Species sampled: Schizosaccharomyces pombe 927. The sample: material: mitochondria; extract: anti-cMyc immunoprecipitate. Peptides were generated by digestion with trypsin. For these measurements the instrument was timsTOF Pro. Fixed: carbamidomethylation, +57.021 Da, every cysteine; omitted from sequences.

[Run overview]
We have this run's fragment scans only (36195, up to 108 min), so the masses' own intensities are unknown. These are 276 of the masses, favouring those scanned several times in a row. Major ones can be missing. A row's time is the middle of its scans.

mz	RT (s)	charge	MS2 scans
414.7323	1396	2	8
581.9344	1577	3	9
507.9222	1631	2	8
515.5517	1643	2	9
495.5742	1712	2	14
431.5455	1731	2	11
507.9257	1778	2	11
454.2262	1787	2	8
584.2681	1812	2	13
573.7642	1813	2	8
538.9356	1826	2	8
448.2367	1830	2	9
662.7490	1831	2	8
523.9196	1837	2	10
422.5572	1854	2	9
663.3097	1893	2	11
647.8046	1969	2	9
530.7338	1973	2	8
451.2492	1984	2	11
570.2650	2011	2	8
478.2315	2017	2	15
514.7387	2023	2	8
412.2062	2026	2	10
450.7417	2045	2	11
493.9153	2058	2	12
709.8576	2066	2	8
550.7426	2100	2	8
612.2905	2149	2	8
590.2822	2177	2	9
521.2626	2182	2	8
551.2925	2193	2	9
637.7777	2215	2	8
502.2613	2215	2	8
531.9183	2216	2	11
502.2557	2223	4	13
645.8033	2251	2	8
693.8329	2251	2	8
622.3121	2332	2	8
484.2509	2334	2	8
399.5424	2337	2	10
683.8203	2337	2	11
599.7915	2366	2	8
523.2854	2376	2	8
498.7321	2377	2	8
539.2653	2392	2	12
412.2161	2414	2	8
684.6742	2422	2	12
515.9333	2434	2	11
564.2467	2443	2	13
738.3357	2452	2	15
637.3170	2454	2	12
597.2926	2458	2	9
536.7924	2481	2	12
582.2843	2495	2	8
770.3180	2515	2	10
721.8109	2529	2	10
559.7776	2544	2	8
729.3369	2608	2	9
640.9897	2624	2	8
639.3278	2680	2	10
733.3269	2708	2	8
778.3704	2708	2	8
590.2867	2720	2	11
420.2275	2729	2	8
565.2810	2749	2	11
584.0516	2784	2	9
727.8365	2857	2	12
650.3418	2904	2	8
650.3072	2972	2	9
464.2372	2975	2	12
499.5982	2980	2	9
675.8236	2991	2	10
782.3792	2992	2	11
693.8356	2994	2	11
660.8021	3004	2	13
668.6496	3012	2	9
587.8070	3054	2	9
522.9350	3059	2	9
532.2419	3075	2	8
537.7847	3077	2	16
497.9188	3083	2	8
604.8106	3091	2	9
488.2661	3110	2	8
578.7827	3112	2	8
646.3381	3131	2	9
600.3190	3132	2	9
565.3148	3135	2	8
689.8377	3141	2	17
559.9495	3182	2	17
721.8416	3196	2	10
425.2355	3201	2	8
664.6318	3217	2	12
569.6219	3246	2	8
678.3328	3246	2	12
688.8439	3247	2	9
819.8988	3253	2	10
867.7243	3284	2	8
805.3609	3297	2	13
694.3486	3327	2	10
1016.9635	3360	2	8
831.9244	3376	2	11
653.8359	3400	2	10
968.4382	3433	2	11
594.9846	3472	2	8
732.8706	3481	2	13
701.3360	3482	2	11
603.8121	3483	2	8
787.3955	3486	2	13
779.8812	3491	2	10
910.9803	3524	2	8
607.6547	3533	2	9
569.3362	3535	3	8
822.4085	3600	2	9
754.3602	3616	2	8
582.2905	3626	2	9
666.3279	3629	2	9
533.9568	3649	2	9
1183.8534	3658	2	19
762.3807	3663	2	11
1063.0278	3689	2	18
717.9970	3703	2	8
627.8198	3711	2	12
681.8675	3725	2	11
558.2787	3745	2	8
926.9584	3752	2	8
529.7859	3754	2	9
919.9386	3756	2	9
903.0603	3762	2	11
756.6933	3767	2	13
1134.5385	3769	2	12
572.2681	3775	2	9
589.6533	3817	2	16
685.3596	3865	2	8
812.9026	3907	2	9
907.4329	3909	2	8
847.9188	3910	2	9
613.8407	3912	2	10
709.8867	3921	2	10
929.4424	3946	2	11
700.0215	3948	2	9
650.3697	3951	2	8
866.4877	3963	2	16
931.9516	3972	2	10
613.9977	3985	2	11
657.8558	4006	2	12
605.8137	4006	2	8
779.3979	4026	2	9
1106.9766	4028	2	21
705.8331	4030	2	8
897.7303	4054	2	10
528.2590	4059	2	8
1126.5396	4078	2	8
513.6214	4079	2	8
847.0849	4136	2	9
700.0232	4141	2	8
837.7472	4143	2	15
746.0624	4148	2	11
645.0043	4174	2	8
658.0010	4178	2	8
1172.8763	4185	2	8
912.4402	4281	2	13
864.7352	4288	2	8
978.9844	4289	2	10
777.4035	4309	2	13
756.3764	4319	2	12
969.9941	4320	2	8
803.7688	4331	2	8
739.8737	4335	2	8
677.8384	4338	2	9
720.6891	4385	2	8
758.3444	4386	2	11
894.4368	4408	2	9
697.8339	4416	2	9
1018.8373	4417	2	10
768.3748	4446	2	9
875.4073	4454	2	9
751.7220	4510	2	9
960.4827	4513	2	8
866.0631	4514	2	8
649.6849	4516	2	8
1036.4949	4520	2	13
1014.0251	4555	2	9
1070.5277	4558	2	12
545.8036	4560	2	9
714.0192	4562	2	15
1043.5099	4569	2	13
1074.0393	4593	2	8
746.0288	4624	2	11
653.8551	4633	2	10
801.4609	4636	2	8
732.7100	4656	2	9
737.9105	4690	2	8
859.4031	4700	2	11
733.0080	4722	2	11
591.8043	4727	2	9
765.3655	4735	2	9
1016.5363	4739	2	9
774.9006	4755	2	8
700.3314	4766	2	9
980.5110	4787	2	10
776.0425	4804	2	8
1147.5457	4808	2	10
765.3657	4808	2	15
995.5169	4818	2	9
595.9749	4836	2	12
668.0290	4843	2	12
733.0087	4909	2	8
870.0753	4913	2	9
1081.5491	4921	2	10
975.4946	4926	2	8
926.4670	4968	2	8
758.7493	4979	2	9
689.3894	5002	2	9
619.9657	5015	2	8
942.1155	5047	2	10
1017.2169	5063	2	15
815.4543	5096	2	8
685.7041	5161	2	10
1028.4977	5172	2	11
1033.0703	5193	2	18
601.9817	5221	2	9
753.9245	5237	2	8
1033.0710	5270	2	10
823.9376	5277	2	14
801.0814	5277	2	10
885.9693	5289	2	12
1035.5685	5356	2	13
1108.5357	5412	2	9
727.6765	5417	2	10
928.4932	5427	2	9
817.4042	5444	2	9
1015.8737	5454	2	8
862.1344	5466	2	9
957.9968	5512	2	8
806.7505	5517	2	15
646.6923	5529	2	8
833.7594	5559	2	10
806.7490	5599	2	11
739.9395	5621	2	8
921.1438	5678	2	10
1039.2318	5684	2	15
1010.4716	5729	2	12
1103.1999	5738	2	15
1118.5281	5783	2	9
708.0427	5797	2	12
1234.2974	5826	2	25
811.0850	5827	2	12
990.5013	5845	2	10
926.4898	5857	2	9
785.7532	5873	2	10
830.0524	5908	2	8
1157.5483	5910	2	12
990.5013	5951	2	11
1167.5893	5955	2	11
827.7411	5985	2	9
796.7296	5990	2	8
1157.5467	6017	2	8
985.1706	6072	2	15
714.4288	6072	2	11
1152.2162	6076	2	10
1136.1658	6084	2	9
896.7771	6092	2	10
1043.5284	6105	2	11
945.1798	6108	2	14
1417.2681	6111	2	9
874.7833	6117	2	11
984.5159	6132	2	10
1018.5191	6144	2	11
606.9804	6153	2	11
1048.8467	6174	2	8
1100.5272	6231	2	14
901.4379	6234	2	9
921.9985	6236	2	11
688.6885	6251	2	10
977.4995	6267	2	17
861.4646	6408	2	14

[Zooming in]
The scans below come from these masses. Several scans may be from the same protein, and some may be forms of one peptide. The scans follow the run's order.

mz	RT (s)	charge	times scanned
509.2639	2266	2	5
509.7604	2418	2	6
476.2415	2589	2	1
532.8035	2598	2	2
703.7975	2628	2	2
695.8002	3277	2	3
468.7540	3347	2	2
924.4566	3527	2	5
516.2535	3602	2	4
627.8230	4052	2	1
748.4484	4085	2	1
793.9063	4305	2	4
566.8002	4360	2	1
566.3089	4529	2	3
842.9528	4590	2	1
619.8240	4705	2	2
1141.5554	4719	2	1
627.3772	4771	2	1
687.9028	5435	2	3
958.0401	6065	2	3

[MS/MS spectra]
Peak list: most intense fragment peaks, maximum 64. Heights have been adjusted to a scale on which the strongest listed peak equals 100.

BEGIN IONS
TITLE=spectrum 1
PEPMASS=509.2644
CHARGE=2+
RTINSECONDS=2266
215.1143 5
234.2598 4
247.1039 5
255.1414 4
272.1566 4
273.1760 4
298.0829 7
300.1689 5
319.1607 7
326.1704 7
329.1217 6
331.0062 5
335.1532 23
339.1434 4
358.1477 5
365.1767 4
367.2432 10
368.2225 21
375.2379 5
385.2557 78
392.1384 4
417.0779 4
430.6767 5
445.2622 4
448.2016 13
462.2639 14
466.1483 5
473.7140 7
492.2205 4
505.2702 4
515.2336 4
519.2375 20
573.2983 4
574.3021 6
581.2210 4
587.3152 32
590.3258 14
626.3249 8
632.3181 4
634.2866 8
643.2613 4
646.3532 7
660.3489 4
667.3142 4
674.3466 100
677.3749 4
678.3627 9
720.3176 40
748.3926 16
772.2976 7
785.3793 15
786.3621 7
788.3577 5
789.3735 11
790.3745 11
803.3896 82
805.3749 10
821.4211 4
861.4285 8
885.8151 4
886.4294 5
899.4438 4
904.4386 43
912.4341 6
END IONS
Interpretation: ITESSDPIR
ID confidence: almost certain
Fragment ions: 385.2557 -> y3+ +PIR, 587.3152 -> y5+ +SD, 674.3466 -> y6+ +S, 803.3896 -> y7+ +E, 904.4386 -> y8+ +T, 367.2432 -> y3-H2O+, 785.3793 -> y7-H2O+, 786.3621 -> y7-NH3+, 886.4294 -> y8-H2O+, 326.1704 -> b3-H2O+

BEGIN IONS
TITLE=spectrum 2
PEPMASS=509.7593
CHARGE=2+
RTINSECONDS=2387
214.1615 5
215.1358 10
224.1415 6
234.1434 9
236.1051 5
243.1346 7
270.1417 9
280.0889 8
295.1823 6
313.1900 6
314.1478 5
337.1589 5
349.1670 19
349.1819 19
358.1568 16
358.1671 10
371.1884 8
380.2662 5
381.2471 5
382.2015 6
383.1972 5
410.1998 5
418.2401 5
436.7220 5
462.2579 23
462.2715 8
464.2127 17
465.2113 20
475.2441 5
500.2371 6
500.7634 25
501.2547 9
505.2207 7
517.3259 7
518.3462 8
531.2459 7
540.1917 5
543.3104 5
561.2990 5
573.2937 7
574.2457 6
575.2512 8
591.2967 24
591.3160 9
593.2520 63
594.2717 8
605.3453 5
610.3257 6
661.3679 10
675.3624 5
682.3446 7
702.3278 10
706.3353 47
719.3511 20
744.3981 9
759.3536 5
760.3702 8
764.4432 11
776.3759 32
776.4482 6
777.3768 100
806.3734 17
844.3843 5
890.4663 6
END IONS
Interpretation: ELGQELDSK
ID confidence: almost certain
Fragment ions: 234.1434 -> y2+ +SK, 349.1670 -> y3+ +D, 462.2579 -> y4+ +L, 591.2967 -> y5+ +E, 719.3511 -> y6+ +Q, 776.3759 -> y7+ +G, 243.1346 -> b2+ +EL, 573.2937 -> y5-H2O+, 702.3278 -> y6-NH3+, 759.3536 -> y7-NH3+, 436.7220 -> y8-NH3++, 410.1998 -> b4-H2O+, 215.1358 -> a2+, 358.1568 -> int(ELD), 371.1884 -> int(QEL)

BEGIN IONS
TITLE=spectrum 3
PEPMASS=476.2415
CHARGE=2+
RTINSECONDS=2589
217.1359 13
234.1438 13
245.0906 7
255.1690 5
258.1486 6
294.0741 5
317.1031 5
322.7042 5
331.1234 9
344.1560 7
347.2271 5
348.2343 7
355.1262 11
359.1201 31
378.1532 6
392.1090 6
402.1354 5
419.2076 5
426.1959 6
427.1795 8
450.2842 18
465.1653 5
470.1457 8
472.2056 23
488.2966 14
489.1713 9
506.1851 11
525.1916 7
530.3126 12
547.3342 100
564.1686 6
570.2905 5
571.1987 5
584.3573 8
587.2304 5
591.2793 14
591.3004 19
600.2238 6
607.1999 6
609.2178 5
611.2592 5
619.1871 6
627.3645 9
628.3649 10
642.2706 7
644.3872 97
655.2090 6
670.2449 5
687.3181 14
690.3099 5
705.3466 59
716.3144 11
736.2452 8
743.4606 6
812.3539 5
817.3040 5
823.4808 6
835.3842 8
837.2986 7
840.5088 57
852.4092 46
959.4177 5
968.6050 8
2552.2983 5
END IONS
Interpretation: VFNDELSK
ID confidence: almost certain
Fragment ions: 234.1438 -> y2+ +SK, 347.2271 -> y3+ +L, 591.3004 -> y5+ +DE, 705.3466 -> y6+ +N, 852.4092 -> y7+ +F, 687.3181 -> y6-H2O+, 835.3842 -> y7-NH3+, 344.1560 -> b3-NH3+, 359.1201 -> int(NDE), 472.2056 -> int(NDEL), 506.1851 -> int(FNDE)
Another precursor seems to contribute: TTM[+15.9949]DENEVKPVPPFKR [z=4] - 450.2842 -> y3+, 465.1653 -> b4+, 547.3342 -> y4+, 644.3872 -> y5+, 743.4606 -> y6+, 840.5088 -> y7+, 968.6050 -> y8+

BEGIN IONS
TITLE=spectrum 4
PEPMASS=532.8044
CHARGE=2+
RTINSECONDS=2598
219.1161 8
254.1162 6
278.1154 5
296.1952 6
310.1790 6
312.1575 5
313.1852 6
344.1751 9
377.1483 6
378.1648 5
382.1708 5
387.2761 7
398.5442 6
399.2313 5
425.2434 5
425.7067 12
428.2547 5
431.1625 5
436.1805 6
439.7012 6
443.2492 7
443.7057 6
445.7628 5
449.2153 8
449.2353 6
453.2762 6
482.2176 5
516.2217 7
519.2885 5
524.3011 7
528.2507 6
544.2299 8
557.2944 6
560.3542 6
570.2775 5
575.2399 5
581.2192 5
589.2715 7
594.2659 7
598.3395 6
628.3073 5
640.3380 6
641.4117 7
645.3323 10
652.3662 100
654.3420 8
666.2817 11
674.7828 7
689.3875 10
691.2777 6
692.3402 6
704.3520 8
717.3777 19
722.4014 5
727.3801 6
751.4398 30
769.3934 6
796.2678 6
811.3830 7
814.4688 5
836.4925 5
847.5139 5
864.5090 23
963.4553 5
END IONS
Interpretation: EALVTEFKK
ID confidence: highly likely
Fragment ions: 652.3662 -> y5+, 751.4398 -> y6+ +V, 864.5090 -> y7+ +L, 378.1648 -> int(TEF), 443.2492 -> int(LVTE)

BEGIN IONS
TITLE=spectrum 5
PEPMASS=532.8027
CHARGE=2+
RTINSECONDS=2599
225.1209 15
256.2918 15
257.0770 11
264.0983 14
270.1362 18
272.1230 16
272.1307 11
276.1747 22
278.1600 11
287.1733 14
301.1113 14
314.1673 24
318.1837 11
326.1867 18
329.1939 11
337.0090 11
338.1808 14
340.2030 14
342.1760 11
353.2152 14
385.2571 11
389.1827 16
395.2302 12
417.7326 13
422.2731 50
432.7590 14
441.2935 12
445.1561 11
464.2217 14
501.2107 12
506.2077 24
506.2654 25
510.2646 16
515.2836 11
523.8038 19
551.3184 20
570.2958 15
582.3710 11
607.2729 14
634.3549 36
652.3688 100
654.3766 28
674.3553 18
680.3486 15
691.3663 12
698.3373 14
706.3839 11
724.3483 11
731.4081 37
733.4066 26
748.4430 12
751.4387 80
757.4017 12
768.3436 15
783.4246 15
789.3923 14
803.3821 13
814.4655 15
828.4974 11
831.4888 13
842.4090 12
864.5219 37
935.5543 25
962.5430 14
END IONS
The same precursor as scan 4 and at about the same time. Recurring here: that scan's y5+, y6+ and y7+.
Interpretation: EALVTEFKK
ID confidence: almost certain
Fragment ions: 422.2731 -> y3+ +FKK, 551.3184 -> y4+ +E, 652.3688 -> y5+ +T, 751.4387 -> y6+ +V, 864.5219 -> y7+ +L, 432.7590 -> y7++, 935.5543 -> y8+ +A, 314.1673 -> b3+ +EAL, 634.3549 -> y5-H2O+, 395.2302 -> b4-H2O+, 523.8038 -> parent-H2O++

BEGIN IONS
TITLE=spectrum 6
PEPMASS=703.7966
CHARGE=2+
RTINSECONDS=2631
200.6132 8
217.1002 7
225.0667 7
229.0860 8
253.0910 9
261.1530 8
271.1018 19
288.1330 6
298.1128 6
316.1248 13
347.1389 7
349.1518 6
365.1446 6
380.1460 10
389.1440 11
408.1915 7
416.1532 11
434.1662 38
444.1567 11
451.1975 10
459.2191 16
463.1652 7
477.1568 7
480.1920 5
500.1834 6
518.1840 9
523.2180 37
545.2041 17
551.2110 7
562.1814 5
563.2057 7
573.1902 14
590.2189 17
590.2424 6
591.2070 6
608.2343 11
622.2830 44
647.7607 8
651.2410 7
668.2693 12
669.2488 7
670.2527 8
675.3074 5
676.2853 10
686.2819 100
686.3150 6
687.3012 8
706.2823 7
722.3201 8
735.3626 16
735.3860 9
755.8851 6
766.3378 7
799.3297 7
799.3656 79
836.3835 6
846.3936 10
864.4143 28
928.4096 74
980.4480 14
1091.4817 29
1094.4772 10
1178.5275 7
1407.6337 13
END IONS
Interpretation: GGNSYEIYDM[+15.9949]NK
ID confidence: almost certain
Fragment ions: 261.1530 -> y2+ +NK, 408.1915 -> y3+ +M[+15.9949], 523.2180 -> y4+ +D, 686.2819 -> y5+ +Y, 799.3656 -> y6+ +I, 928.4096 -> y7+ +E, 1091.4817 -> y8+ +Y, 316.1248 -> b4+, 608.2343 -> b6+ +YE, 459.2191 -> y4-CH4SO+, 622.2830 -> y5-CH4SO+, 668.2693 -> y5-H2O+, 669.2488 -> y5-NH3+, 735.3626 -> y6-CH4SO+, 864.4143 -> y7-CH4SO+, 298.1128 -> b4-H2O+, 590.2189 -> b6-H2O+, 591.2070 -> b6-NH3+, 288.1330 -> a4+, 365.1446 -> int(NSY), 380.1460 -> int(SYE)

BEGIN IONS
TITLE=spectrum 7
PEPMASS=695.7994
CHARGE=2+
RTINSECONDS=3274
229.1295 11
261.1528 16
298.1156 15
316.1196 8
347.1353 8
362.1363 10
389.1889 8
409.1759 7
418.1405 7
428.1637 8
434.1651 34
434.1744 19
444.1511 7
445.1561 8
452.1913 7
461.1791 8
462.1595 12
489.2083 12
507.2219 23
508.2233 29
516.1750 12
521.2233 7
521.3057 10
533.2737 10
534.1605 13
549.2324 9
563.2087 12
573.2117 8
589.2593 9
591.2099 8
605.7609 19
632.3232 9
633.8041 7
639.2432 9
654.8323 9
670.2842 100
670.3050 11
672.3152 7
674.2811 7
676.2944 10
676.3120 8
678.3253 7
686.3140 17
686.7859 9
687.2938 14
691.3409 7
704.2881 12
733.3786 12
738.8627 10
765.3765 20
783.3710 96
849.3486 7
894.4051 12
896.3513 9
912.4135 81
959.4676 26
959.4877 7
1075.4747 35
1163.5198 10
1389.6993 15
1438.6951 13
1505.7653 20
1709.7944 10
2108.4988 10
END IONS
Relative to scan 6, this peptide measures about 15.99 Da lighter. Shared peaks include scan 6's b4+ and y2+. Moved by the same mass: that scan's y4+ to 507.2219, y5+ to 670.2842, y6+ to 783.3710, y7+ to 912.4135, y8+ to 1075.4747.
Interpretation: GGNSYEIYDMNK
ID confidence: almost certain
Fragment ions: 261.1528 -> y2+ +NK, 507.2219 -> y4+ +DM, 670.2842 -> y5+ +Y, 783.3710 -> y6+ +I, 912.4135 -> y7+ +E, 1075.4747 -> y8+ +Y, 316.1196 -> b4+, 489.2083 -> y4-H2O+, 894.4051 -> y7-H2O+, 298.1156 -> b4-H2O+, 461.1791 -> b5-H2O+, 462.1595 -> b5-NH3+, 591.2099 -> b6-NH3+, 704.2881 -> b7-NH3+, 686.7859 -> parent-H2O++, 687.2938 -> parent-NH3++, 521.2233 -> int(EIYD)

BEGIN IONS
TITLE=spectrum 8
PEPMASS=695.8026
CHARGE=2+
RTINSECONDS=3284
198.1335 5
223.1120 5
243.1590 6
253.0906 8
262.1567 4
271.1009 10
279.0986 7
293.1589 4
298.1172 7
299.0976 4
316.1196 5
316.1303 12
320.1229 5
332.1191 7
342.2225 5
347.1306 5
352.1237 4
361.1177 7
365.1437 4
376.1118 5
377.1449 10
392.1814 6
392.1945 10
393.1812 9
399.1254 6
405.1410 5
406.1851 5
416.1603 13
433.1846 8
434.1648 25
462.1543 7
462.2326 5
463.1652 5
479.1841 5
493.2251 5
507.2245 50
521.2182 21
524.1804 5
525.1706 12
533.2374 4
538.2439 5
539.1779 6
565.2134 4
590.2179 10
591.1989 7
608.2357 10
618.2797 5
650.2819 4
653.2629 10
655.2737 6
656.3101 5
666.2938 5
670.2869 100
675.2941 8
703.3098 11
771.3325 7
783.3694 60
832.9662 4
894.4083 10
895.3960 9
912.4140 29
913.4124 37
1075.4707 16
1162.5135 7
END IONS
The same precursor as scan 7 and at about the same time. Shared peaks include that scan's y4+, y5+, y6+, y7+ and y8+.
Interpretation: GGNSYEIYDMNK
ID confidence: almost certain
Fragment ions: 392.1945 -> y3+ +MNK, 507.2245 -> y4+ +D, 670.2869 -> y5+ +Y, 783.3694 -> y6+ +I, 912.4140 -> y7+ +E, 1075.4707 -> y8+ +Y, 538.2439 -> y8++, 1162.5135 -> y9+ +S, 316.1303 -> b4+, 479.1841 -> b5+ +Y, 608.2357 -> b6+ +E, 653.2629 -> y5-NH3+, 894.4083 -> y7-H2O+, 895.3960 -> y7-NH3+, 298.1172 -> b4-H2O+, 299.0976 -> b4-NH3+, 462.1543 -> b5-NH3+, 590.2179 -> b6-H2O+, 591.1989 -> b6-NH3+, 703.3098 -> b7-H2O+, 279.0986 -> int(YD), 361.1177 -> int(DMN), 365.1437 -> int(NSY), 392.1814 -> int(IYD), 524.1804 -> int(YDMN)

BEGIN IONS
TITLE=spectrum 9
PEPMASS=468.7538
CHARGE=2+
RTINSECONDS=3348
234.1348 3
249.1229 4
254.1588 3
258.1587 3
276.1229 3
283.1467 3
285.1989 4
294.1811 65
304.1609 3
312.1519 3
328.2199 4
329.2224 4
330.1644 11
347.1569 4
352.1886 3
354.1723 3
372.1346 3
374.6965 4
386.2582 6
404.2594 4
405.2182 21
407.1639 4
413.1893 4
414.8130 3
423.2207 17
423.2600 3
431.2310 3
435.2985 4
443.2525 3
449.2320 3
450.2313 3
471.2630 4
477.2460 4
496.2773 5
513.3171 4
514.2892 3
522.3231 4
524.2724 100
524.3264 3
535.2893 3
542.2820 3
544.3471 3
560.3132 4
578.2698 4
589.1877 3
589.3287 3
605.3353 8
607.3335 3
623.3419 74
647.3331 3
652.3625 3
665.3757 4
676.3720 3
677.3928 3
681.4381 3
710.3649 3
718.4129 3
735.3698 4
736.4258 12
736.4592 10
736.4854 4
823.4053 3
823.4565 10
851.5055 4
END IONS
Relative to scan 5, the neutral mass is about 128.10 Da lighter. Moved by the same mass: that scan's y3+ to 294.1811 (y2+ here), y4+ to 423.2207 (y3+ here), y5+ to 524.2724 (y4+ here), y6+ to 623.3419 (y5+ here), y7+ to 736.4258 (y6+ here).
Interpretation: EALVTEFK
ID confidence: almost certain
Fragment ions: 294.1811 -> y2+ +FK, 423.2207 -> y3+ +E, 524.2724 -> y4+ +T, 623.3419 -> y5+ +V, 736.4258 -> y6+ +L, 514.2892 -> b5+, 405.2182 -> y3-H2O+, 605.3353 -> y5-H2O+, 718.4129 -> y6-H2O+, 496.2773 -> b5-H2O+, 330.1644 -> int(VTE), 443.2525 -> int(LVTE)

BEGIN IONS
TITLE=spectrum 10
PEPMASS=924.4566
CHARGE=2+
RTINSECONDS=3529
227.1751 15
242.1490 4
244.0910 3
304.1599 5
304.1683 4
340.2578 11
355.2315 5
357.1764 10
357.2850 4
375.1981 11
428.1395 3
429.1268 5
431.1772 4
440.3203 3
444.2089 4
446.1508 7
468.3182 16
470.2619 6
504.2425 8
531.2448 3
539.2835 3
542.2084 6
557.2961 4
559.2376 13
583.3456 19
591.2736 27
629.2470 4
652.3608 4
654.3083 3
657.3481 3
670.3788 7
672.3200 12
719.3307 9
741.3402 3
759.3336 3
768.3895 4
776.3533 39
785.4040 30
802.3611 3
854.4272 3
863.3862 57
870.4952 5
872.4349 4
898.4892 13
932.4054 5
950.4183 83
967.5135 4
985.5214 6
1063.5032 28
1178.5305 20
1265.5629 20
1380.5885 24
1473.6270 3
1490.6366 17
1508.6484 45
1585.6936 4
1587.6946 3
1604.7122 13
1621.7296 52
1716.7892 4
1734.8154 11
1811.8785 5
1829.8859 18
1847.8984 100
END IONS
Interpretation: ILIQDSDLSSGQSEAER
ID confidence: almost certain
Fragment ions: 304.1599 -> y2+ +ER, 375.1981 -> y3+ +A, 504.2425 -> y4+ +E, 591.2736 -> y5+ +S, 719.3307 -> y6+ +Q, 776.3533 -> y7+ +G, 863.3862 -> y8+ +S, 950.4183 -> y9+ +S, 1063.5032 -> y10+ +L, 1178.5305 -> y11+ +D, 1265.5629 -> y12+ +S, 1380.5885 -> y13+ +D, 1508.6484 -> y14+ +Q, 1621.7296 -> y15+ +I, 1734.8154 -> y16+ +L, 227.1751 -> b2+ +IL, 340.2578 -> b3+ +I, 468.3182 -> b4+ +Q, 583.3456 -> b5+ +D, 670.3788 -> b6+ +S, 785.4040 -> b7+ +D, 898.4892 -> b8+ +L, 985.5214 -> b9+ +S, 759.3336 -> y7-NH3+, 932.4054 -> y9-H2O+, 1490.6366 -> y14-H2O+, 1604.7122 -> y15-NH3+, 802.3611 -> y15-H2O++, 652.3608 -> b6-H2O+, 967.5135 -> b9-H2O+, 440.3203 -> a4+, 870.4952 -> a8+, 1847.8984 -> parent+, 242.1490 -> int(IQ), 244.0910 -> int(QD), 355.2315 -> int(LIQ), 357.1764 -> int(IQD), 431.1772 -> int(DSDL), 444.2089 -> int(IQDS), 446.1508 -> int(QDSD), 470.2619 -> int(LIQD)

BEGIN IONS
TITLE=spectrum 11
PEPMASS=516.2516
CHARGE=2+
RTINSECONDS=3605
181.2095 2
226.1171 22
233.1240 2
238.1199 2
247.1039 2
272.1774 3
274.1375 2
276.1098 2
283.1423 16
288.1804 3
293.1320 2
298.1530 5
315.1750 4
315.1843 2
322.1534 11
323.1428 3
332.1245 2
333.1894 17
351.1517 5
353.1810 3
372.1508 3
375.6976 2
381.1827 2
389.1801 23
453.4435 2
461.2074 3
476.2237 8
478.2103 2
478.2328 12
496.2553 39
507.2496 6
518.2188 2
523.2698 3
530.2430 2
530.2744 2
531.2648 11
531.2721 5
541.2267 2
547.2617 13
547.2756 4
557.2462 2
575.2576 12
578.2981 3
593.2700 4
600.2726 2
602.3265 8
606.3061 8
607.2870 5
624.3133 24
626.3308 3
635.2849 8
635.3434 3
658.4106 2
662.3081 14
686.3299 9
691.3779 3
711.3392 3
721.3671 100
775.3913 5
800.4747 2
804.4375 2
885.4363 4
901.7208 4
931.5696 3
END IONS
Interpretation: FYPQYWK
ID confidence: highly likely
Fragment ions: 333.1894 -> y2+ +WK, 496.2553 -> y3+ +Y, 624.3133 -> y4+ +Q, 721.3671 -> y5+ +P, 315.1843 -> y2-H2O+, 606.3061 -> y4-H2O+, 607.2870 -> y4-NH3+, 293.1320 -> b2-H2O+, 283.1423 -> a2+, 507.2496 -> parent-H2O++, 226.1171 -> int(PQ), 389.1801 -> int(YPQ), 478.2103 -> int(QYW), 575.2576 -> int(PQYW)

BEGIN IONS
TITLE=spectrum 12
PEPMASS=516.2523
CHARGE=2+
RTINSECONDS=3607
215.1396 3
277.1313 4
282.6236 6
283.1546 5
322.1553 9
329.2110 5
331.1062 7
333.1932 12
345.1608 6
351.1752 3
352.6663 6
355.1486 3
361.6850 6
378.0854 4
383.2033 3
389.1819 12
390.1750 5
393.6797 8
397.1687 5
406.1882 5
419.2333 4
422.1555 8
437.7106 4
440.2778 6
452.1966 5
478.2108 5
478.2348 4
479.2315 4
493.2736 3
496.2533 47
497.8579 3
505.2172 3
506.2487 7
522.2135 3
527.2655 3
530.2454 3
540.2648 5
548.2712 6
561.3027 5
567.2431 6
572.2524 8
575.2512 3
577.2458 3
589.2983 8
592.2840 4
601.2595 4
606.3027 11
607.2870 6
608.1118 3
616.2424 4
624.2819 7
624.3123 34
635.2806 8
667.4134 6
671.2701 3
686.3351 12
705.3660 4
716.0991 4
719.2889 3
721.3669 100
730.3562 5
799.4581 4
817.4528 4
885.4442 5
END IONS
The same precursor as scan 11 and at about the same time. Shared peaks include that scan's y2+, y3+, y4+ and y5+.
Interpretation: FYPQYWK
ID confidence: almost certain
Fragment ions: 333.1932 -> y2+ +WK, 496.2533 -> y3+ +Y, 624.3123 -> y4+ +Q, 721.3669 -> y5+ +P, 479.2315 -> y3-NH3+, 606.3027 -> y4-H2O+, 607.2870 -> y4-NH3+, 390.1750 -> b3-H2O+, 389.1819 -> int(YPQ), 478.2108 -> int(QYW)

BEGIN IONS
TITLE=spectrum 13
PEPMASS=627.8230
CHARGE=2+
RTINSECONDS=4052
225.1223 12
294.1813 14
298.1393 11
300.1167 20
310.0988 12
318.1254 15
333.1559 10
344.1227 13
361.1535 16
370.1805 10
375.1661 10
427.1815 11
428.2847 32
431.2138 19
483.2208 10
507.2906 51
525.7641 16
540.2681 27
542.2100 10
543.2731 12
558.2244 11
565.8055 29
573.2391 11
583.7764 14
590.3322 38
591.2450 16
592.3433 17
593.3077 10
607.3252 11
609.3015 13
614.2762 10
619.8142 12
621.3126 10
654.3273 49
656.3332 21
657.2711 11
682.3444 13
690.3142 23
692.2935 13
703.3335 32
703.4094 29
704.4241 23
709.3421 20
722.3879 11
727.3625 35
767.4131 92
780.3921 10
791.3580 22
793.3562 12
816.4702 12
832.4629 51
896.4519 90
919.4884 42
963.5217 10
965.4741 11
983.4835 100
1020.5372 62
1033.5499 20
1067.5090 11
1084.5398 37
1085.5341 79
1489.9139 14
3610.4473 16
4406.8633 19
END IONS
Interpretation: AVTSEIM[+15.9949]NVFK
ID confidence: almost certain
Fragment ions: 294.1813 -> y2+ +FK, 507.2906 -> y4+ +NV, 654.3273 -> y5+ +M[+15.9949], 767.4131 -> y6+ +I, 896.4519 -> y7+ +E, 983.4835 -> y8+ +S, 1084.5398 -> y9+ +T, 590.3322 -> y5-CH4SO+, 703.4094 -> y6-CH4SO+, 919.4884 -> y8-CH4SO+, 965.4741 -> y8-H2O+, 1020.5372 -> y9-CH4SO+, 1067.5090 -> y9-NH3+, 361.1535 -> int(M[+15.9949]NV), 375.1661 -> int(IM[+15.9949]N), 431.2138 -> int(TSEI)

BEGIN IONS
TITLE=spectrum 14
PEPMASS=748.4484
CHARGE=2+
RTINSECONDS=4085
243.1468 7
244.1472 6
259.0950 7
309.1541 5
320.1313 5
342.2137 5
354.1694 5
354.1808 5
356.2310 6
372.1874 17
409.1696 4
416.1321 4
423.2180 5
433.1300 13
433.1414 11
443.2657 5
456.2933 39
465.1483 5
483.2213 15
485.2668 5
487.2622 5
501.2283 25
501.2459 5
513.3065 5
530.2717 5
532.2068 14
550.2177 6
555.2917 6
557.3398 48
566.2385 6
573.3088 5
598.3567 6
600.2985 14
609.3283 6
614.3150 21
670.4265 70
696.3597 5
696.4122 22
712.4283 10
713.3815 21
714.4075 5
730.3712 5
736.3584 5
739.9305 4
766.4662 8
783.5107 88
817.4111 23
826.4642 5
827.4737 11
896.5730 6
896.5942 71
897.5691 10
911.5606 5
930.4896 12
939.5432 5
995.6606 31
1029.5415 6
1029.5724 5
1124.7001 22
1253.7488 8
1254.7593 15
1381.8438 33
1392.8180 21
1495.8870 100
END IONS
Interpretation: NKEEVLILTPIAR
ID confidence: almost certain
Fragment ions: 456.2933 -> y4+, 557.3398 -> y5+ +T, 670.4265 -> y6+ +L, 783.5107 -> y7+ +I, 896.5942 -> y8+ +L, 995.6606 -> y9+ +V, 1124.7001 -> y10+ +E, 1253.7488 -> y11+ +E, 1381.8438 -> y12+ +K, 243.1468 -> b2+ +NK, 372.1874 -> b3+ +E, 501.2283 -> b4+ +E, 600.2985 -> b5+ +V, 713.3815 -> b6+ +L, 826.4642 -> b7+ +I, 939.5432 -> b8+ +L, 342.2137 -> y3-NH3+, 354.1808 -> b3-H2O+, 483.2213 -> b4-H2O+, 696.3597 -> b6-NH3+, 911.5606 -> a8+, 739.9305 -> parent-NH3++, 1495.8870 -> parent+

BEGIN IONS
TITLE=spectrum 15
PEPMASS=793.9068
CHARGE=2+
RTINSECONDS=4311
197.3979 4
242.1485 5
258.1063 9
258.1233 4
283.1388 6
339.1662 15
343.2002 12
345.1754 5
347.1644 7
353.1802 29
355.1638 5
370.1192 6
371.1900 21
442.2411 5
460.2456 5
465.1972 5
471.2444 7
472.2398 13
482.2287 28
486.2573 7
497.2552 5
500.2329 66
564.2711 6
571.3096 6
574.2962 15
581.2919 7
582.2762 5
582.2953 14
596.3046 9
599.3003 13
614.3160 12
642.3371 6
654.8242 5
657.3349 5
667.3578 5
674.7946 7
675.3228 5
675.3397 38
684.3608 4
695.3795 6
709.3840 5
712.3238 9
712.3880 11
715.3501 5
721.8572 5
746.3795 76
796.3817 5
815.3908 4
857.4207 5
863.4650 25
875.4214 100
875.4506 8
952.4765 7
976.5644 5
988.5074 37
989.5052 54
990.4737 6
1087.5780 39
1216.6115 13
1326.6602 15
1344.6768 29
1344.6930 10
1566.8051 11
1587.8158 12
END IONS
Interpretation: ELQEVLEATNIGDR
ID confidence: almost certain
Fragment ions: 347.1644 -> y3+ +GDR, 460.2456 -> y4+ +I, 574.2962 -> y5+ +N, 675.3397 -> y6+ +T, 746.3795 -> y7+ +A, 875.4214 -> y8+ +E, 988.5074 -> y9+ +L, 1087.5780 -> y10+ +V, 1216.6115 -> y11+ +E, 1344.6768 -> y12+ +Q, 371.1900 -> b3+ +ELQ, 500.2329 -> b4+ +E, 599.3003 -> b5+ +V, 712.3880 -> b6+ +L, 442.2411 -> y4-H2O+, 657.3349 -> y6-H2O+, 857.4207 -> y8-H2O+, 1326.6602 -> y12-H2O+, 353.1802 -> b3-H2O+, 482.2287 -> b4-H2O+, 581.2919 -> b5-H2O+, 582.2762 -> b5-NH3+, 343.2002 -> a3+, 472.2398 -> a4+, 571.3096 -> a5+, 242.1485 -> int(LQ), 258.1063 -> int(QE), 471.2444 -> int(EVLE)

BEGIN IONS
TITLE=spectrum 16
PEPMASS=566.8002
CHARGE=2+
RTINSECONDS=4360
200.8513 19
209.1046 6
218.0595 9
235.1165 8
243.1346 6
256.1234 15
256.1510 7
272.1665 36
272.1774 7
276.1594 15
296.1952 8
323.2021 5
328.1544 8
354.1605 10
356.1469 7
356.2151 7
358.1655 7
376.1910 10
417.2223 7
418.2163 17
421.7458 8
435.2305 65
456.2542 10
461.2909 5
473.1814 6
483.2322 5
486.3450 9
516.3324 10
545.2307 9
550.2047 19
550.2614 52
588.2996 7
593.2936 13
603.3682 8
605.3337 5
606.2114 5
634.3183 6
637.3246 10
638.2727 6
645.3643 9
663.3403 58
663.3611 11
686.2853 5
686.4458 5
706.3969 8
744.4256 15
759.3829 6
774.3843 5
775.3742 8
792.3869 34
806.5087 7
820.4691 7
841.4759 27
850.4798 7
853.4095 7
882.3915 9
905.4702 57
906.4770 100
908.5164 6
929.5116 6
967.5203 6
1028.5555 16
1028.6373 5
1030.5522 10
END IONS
Interpretation: NLLELDYPR
ID confidence: almost certain
Fragment ions: 272.1665 -> y2+ +PR, 435.2305 -> y3+ +Y, 550.2614 -> y4+ +D, 663.3403 -> y5+ +L, 792.3869 -> y6+ +E, 905.4702 -> y7+ +L, 417.2223 -> y3-H2O+, 418.2163 -> y3-NH3+, 774.3843 -> y6-H2O+, 775.3742 -> y6-NH3+, 323.2021 -> b3-H2O+, 356.2151 -> int(LLE)

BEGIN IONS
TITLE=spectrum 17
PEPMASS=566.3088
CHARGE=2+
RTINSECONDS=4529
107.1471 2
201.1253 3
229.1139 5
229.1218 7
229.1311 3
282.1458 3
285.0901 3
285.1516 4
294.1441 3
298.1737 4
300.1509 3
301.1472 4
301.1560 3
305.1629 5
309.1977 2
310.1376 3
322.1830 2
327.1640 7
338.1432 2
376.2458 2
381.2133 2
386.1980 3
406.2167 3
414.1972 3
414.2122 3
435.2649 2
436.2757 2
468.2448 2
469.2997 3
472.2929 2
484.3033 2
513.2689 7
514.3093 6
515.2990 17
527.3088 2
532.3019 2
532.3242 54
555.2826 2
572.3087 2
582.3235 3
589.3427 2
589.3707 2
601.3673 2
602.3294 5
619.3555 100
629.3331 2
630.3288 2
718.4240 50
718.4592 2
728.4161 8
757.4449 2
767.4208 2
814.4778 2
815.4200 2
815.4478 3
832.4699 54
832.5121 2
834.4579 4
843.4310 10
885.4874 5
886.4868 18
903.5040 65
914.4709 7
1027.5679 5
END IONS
Interpretation: DIANVSPLFR
ID confidence: almost certain
Fragment ions: 322.1830 -> y2+ +FR, 435.2649 -> y3+ +L, 532.3242 -> y4+ +P, 619.3555 -> y5+ +S, 718.4240 -> y6+ +V, 832.4699 -> y7+ +N, 903.5040 -> y8+ +A, 229.1218 -> b2+ +DI, 300.1509 -> b3+ +A, 414.1972 -> b4+ +N, 513.2689 -> b5+ +V, 305.1629 -> y2-NH3+, 514.3093 -> y4-H2O+, 515.2990 -> y4-NH3+, 602.3294 -> y5-NH3+, 815.4478 -> y7-NH3+, 885.4874 -> y8-H2O+, 886.4868 -> y8-NH3+, 282.1458 -> b3-H2O+, 201.1253 -> a2+, 298.1737 -> int(SPL)

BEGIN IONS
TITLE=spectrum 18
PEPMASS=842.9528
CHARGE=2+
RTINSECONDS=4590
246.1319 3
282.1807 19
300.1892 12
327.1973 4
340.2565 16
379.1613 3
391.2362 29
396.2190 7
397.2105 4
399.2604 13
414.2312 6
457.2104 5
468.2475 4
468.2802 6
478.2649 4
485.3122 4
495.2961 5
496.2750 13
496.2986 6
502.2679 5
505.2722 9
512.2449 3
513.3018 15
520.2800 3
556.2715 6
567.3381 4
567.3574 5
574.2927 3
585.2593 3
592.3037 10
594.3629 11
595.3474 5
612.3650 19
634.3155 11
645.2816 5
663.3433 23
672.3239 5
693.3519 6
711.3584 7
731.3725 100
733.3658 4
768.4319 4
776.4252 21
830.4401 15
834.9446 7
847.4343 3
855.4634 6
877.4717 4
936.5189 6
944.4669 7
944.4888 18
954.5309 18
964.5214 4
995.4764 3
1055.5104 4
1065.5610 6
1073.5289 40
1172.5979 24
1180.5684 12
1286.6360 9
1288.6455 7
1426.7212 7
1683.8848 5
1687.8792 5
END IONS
Interpretation: VSLVNVENVPNEPFK
ID confidence: almost certain
Fragment ions: 391.2362 -> y3+ +PFK, 520.2800 -> y4+ +E, 634.3155 -> y5+ +N, 731.3725 -> y6+ +P, 830.4401 -> y7+ +V, 944.4888 -> y8+ +N, 1073.5289 -> y9+ +E, 1172.5979 -> y10+ +V, 1286.6360 -> y11+ +N, 693.3519 -> y12++ +V, 300.1892 -> b3+ +VSL, 399.2604 -> b4+ +V, 513.3018 -> b5+ +N, 612.3650 -> b6+ +V, 855.4634 -> b8+ +EN, 954.5309 -> b9+ +V, 502.2679 -> y4-H2O+, 1055.5104 -> y9-H2O+, 282.1807 -> b3-H2O+, 495.2961 -> b5-H2O+, 496.2750 -> b5-NH3+, 594.3629 -> b6-H2O+, 595.3474 -> b6-NH3+, 936.5189 -> b9-H2O+, 485.3122 -> a5+

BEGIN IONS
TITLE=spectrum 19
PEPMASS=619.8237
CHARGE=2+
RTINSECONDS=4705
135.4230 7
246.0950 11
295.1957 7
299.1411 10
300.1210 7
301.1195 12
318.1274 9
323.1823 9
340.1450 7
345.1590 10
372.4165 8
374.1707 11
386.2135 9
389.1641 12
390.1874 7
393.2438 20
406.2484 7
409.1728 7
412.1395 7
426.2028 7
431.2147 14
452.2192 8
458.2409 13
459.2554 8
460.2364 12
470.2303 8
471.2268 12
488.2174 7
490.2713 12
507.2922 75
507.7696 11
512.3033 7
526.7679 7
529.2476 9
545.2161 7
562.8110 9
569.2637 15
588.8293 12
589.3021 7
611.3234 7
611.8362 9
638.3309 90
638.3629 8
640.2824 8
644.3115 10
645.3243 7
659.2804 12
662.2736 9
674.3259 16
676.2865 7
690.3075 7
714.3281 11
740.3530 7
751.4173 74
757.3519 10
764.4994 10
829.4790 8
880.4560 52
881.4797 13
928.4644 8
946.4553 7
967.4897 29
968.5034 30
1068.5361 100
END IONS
Against scan 13, the neutral mass is about 16.00 Da lighter. Shared peaks include scan 13's y4+. Moved by the same mass: that scan's y5+ to 638.3309, y6+ to 751.4173, y7+ to 880.4560, y8+ to 967.4897, y9+ to 1068.5361.
Interpretation: AVTSEIMNVFK
ID confidence: almost certain
Fragment ions: 393.2438 -> y3+ +VFK, 507.2922 -> y4+ +N, 638.3309 -> y5+ +M, 751.4173 -> y6+ +I, 880.4560 -> y7+ +E, 967.4897 -> y8+ +S, 1068.5361 -> y9+ +T, 318.1274 -> int(TSE), 345.1590 -> int(MNV), 374.1707 -> int(EIM), 431.2147 -> int(TSEI), 458.2409 -> int(IMNV), 488.2174 -> int(EIMN)

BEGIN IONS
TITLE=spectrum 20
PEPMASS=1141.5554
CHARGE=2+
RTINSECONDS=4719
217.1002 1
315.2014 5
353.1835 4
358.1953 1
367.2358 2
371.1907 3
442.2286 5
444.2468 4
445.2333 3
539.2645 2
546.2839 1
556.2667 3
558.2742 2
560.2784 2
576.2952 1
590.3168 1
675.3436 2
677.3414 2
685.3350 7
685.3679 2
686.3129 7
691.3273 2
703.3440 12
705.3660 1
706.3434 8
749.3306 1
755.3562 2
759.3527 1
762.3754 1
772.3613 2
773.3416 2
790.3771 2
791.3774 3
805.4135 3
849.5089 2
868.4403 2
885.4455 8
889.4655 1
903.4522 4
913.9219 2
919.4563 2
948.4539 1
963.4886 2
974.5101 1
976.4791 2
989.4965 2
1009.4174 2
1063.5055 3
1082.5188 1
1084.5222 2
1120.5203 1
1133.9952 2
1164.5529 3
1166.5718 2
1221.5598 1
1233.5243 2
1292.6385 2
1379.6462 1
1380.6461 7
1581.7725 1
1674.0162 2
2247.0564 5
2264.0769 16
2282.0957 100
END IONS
Interpretation: EQIANFSISQTSGNVFDEPAK
ID confidence: almost certain
Fragment ions: 315.2014 -> y3+ +PAK, 444.2468 -> y4+ +E, 706.3434 -> y6+ +FD, 805.4135 -> y7+ +V, 919.4563 -> y8+ +N, 976.4791 -> y9+ +G, 1063.5055 -> y10+ +S, 1164.5529 -> y11+ +T, 1379.6462 -> y13+ +SQ, 371.1907 -> b3+ +EQI, 442.2286 -> b4+ +A, 556.2667 -> b5+ +N, 703.3440 -> b6+ +F, 790.3771 -> b7+ +S, 903.4522 -> b8+ +I, 353.1835 -> b3-H2O+, 685.3350 -> b6-H2O+, 686.3129 -> b6-NH3+, 772.3613 -> b7-H2O+, 773.3416 -> b7-NH3+, 885.4455 -> b8-H2O+, 675.3436 -> a6+, 762.3754 -> a7+, 2282.0957 -> parent+

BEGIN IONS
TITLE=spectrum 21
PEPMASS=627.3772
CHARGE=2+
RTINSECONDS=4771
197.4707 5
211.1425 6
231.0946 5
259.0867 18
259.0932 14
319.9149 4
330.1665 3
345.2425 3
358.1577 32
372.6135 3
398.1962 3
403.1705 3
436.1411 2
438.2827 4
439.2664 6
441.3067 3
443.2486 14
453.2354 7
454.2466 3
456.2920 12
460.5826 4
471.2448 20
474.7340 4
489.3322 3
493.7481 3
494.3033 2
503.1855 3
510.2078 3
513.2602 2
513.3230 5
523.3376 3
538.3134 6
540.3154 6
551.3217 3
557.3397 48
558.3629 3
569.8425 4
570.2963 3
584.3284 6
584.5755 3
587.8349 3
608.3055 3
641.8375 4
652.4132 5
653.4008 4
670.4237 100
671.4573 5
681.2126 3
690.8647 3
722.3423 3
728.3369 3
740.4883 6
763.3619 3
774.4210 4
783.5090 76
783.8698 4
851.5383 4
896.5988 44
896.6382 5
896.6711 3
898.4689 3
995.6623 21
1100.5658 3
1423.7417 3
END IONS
Against scan 14, the neutral mass is about 242.14 Da lighter. The peaks in common include that scan's y4+, y5+, y6+, y7+, y8+ and y9+. Shifted by that mass: scan 14's b4+ to 259.0932 (b2+ here), b5+ to 358.1577 (b3+ here), b6+ to 471.2448 (b4+ here), b7+ to 584.3284 (b5+ here).
Interpretation: EEVLILTPIAR
ID confidence: almost certain
Fragment ions: 456.2920 -> y4+, 557.3397 -> y5+ +T, 670.4237 -> y6+ +L, 783.5090 -> y7+ +I, 896.5988 -> y8+ +L, 995.6623 -> y9+ +V, 259.0932 -> b2+ +EE, 358.1577 -> b3+ +V, 471.2448 -> b4+ +L, 584.3284 -> b5+ +I, 438.2827 -> y4-H2O+, 439.2664 -> y4-NH3+, 540.3154 -> y5-NH3+, 652.4132 -> y6-H2O+, 653.4008 -> y6-NH3+, 489.3322 -> y9-H2O++, 453.2354 -> b4-H2O+, 231.0946 -> a2+, 330.1665 -> a3+, 443.2486 -> a4+, 211.1425 -> int(PI), 441.3067 -> int(LILT)

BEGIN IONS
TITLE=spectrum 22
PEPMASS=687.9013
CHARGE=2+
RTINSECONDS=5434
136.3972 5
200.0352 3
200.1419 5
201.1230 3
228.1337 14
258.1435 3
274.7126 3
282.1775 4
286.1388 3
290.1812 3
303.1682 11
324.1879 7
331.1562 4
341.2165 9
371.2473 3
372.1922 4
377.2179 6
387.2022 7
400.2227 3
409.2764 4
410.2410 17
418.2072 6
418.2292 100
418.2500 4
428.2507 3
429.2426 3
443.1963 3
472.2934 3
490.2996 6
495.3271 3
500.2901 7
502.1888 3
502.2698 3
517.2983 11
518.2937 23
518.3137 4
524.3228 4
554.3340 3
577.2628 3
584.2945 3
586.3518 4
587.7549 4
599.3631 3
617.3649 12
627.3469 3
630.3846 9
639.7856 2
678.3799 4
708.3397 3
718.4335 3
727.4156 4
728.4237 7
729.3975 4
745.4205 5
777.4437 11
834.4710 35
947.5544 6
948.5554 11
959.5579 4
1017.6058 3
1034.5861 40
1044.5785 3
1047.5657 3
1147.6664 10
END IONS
Interpretation: NLISLGFIVPSSK
ID confidence: almost certain
Fragment ions: 418.2292 -> y4+, 517.2983 -> y5+ +V, 630.3846 -> y6+ +I, 777.4437 -> y7+ +F, 834.4710 -> y8+ +G, 947.5544 -> y9+ +L, 1034.5861 -> y10+ +S, 1147.6664 -> y11+ +I, 228.1337 -> b2+ +NL, 341.2165 -> b3+ +I, 428.2507 -> b4+ +S, 745.4205 -> b7+ +LGF, 303.1682 -> y3-H2O+, 400.2227 -> y4-H2O+, 324.1879 -> b3-NH3+, 410.2410 -> b4-H2O+, 727.4156 -> b7-H2O+, 200.1419 -> a2+, 201.1230 -> int(IS), 258.1435 -> int(SLG)

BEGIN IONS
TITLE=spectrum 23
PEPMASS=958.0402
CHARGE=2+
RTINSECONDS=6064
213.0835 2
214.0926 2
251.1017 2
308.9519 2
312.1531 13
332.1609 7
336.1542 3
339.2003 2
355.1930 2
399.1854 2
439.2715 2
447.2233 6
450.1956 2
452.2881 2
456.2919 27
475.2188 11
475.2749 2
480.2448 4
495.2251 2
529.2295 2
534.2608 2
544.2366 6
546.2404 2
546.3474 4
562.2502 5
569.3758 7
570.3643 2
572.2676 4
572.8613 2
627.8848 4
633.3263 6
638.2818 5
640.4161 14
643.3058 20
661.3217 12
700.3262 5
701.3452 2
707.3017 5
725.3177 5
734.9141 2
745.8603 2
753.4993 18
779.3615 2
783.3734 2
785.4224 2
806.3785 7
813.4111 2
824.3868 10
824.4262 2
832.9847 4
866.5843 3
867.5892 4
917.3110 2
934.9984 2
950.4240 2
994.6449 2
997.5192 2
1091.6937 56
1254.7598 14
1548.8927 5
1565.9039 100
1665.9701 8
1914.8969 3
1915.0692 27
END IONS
Interpretation: YSVPDVYPQLLALPIAR
ID confidence: almost certain
Fragment ions: 456.2919 -> y4+, 569.3758 -> y5+ +L, 640.4161 -> y6+ +A, 753.4993 -> y7+ +L, 866.5843 -> y8+ +L, 994.6449 -> y9+ +Q, 1091.6937 -> y10+ +P, 546.3474 -> y10++, 1254.7598 -> y11+ +Y, 627.8848 -> y11++, 1565.9039 -> y14+ +PDV, 832.9847 -> y15++ +V, 251.1017 -> b2+ +YS, 447.2233 -> b4+ +VP, 562.2502 -> b5+ +D, 661.3217 -> b6+ +V, 824.3868 -> b7+ +Y, 439.2715 -> y4-NH3+, 1548.8927 -> y14-NH3+, 332.1609 -> b3-H2O+, 544.2366 -> b5-H2O+, 643.3058 -> b6-H2O+, 806.3785 -> b7-H2O+, 633.3263 -> a6+, 1915.0692 -> parent+, 312.1531 -> int(VPD), 339.2003 -> int(PQL), 399.1854 -> int(SVPD), 452.2881 -> int(PQLL), 475.2188 -> int(PDVY), 572.2676 -> int(PDVYP), 700.3262 -> int(PDVYPQ)

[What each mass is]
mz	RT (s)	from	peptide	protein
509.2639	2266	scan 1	ITESSDPIR	mnn9
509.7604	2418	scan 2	ELGQELDSK	pim1
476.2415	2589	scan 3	VFNDELSK	pim1
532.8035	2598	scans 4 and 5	EALVTEFKK	pim1
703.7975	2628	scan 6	GGNSYEIYDM[+15.9949]NK	mnn9
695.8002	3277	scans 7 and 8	GGNSYEIYDMNK	mnn9
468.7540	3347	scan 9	EALVTEFK	pim1
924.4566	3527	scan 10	ILIQDSDLSSGQSEAER	mnn9
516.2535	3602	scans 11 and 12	FYPQYWK	mnn9
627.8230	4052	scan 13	AVTSEIM[+15.9949]NVFK	pim1
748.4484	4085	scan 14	NKEEVLILTPIAR	mnn9
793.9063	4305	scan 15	ELQEVLEATNIGDR	pim1
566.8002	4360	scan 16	NLLELDYPR	mnn9
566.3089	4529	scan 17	DIANVSPLFR	pim1
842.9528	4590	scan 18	VSLVNVENVPNEPFK	pim1
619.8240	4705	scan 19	AVTSEIMNVFK	pim1
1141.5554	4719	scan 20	EQIANFSISQTSGNVFDEPAK	pim1
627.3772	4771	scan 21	EEVLILTPIAR	mnn9
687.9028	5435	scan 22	NLISLGFIVPSSK	mnn9
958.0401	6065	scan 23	YSVPDVYPQLLALPIAR	pim1

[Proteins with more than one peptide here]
- Scans 1, 6, 7, 8, 10, 11, 12, 14, 16, 21 and 22: 8 peptides of Mannan polymerase complex subunit mnn9 (mnn9, O36022). These scans cover residues 43-105 and 135-151 of its 337 residues.
- Scans 2, 3, 4, 5, 9, 13, 15, 17, 18, 19, 20 and 23: 10 peptides of Lon protease homolog, mitochondrial (pim1, Q09769). These scans cover residues 153-169, 322-336, 344-385, 400-413, 461-478 and 492-499 of its 1067 residues.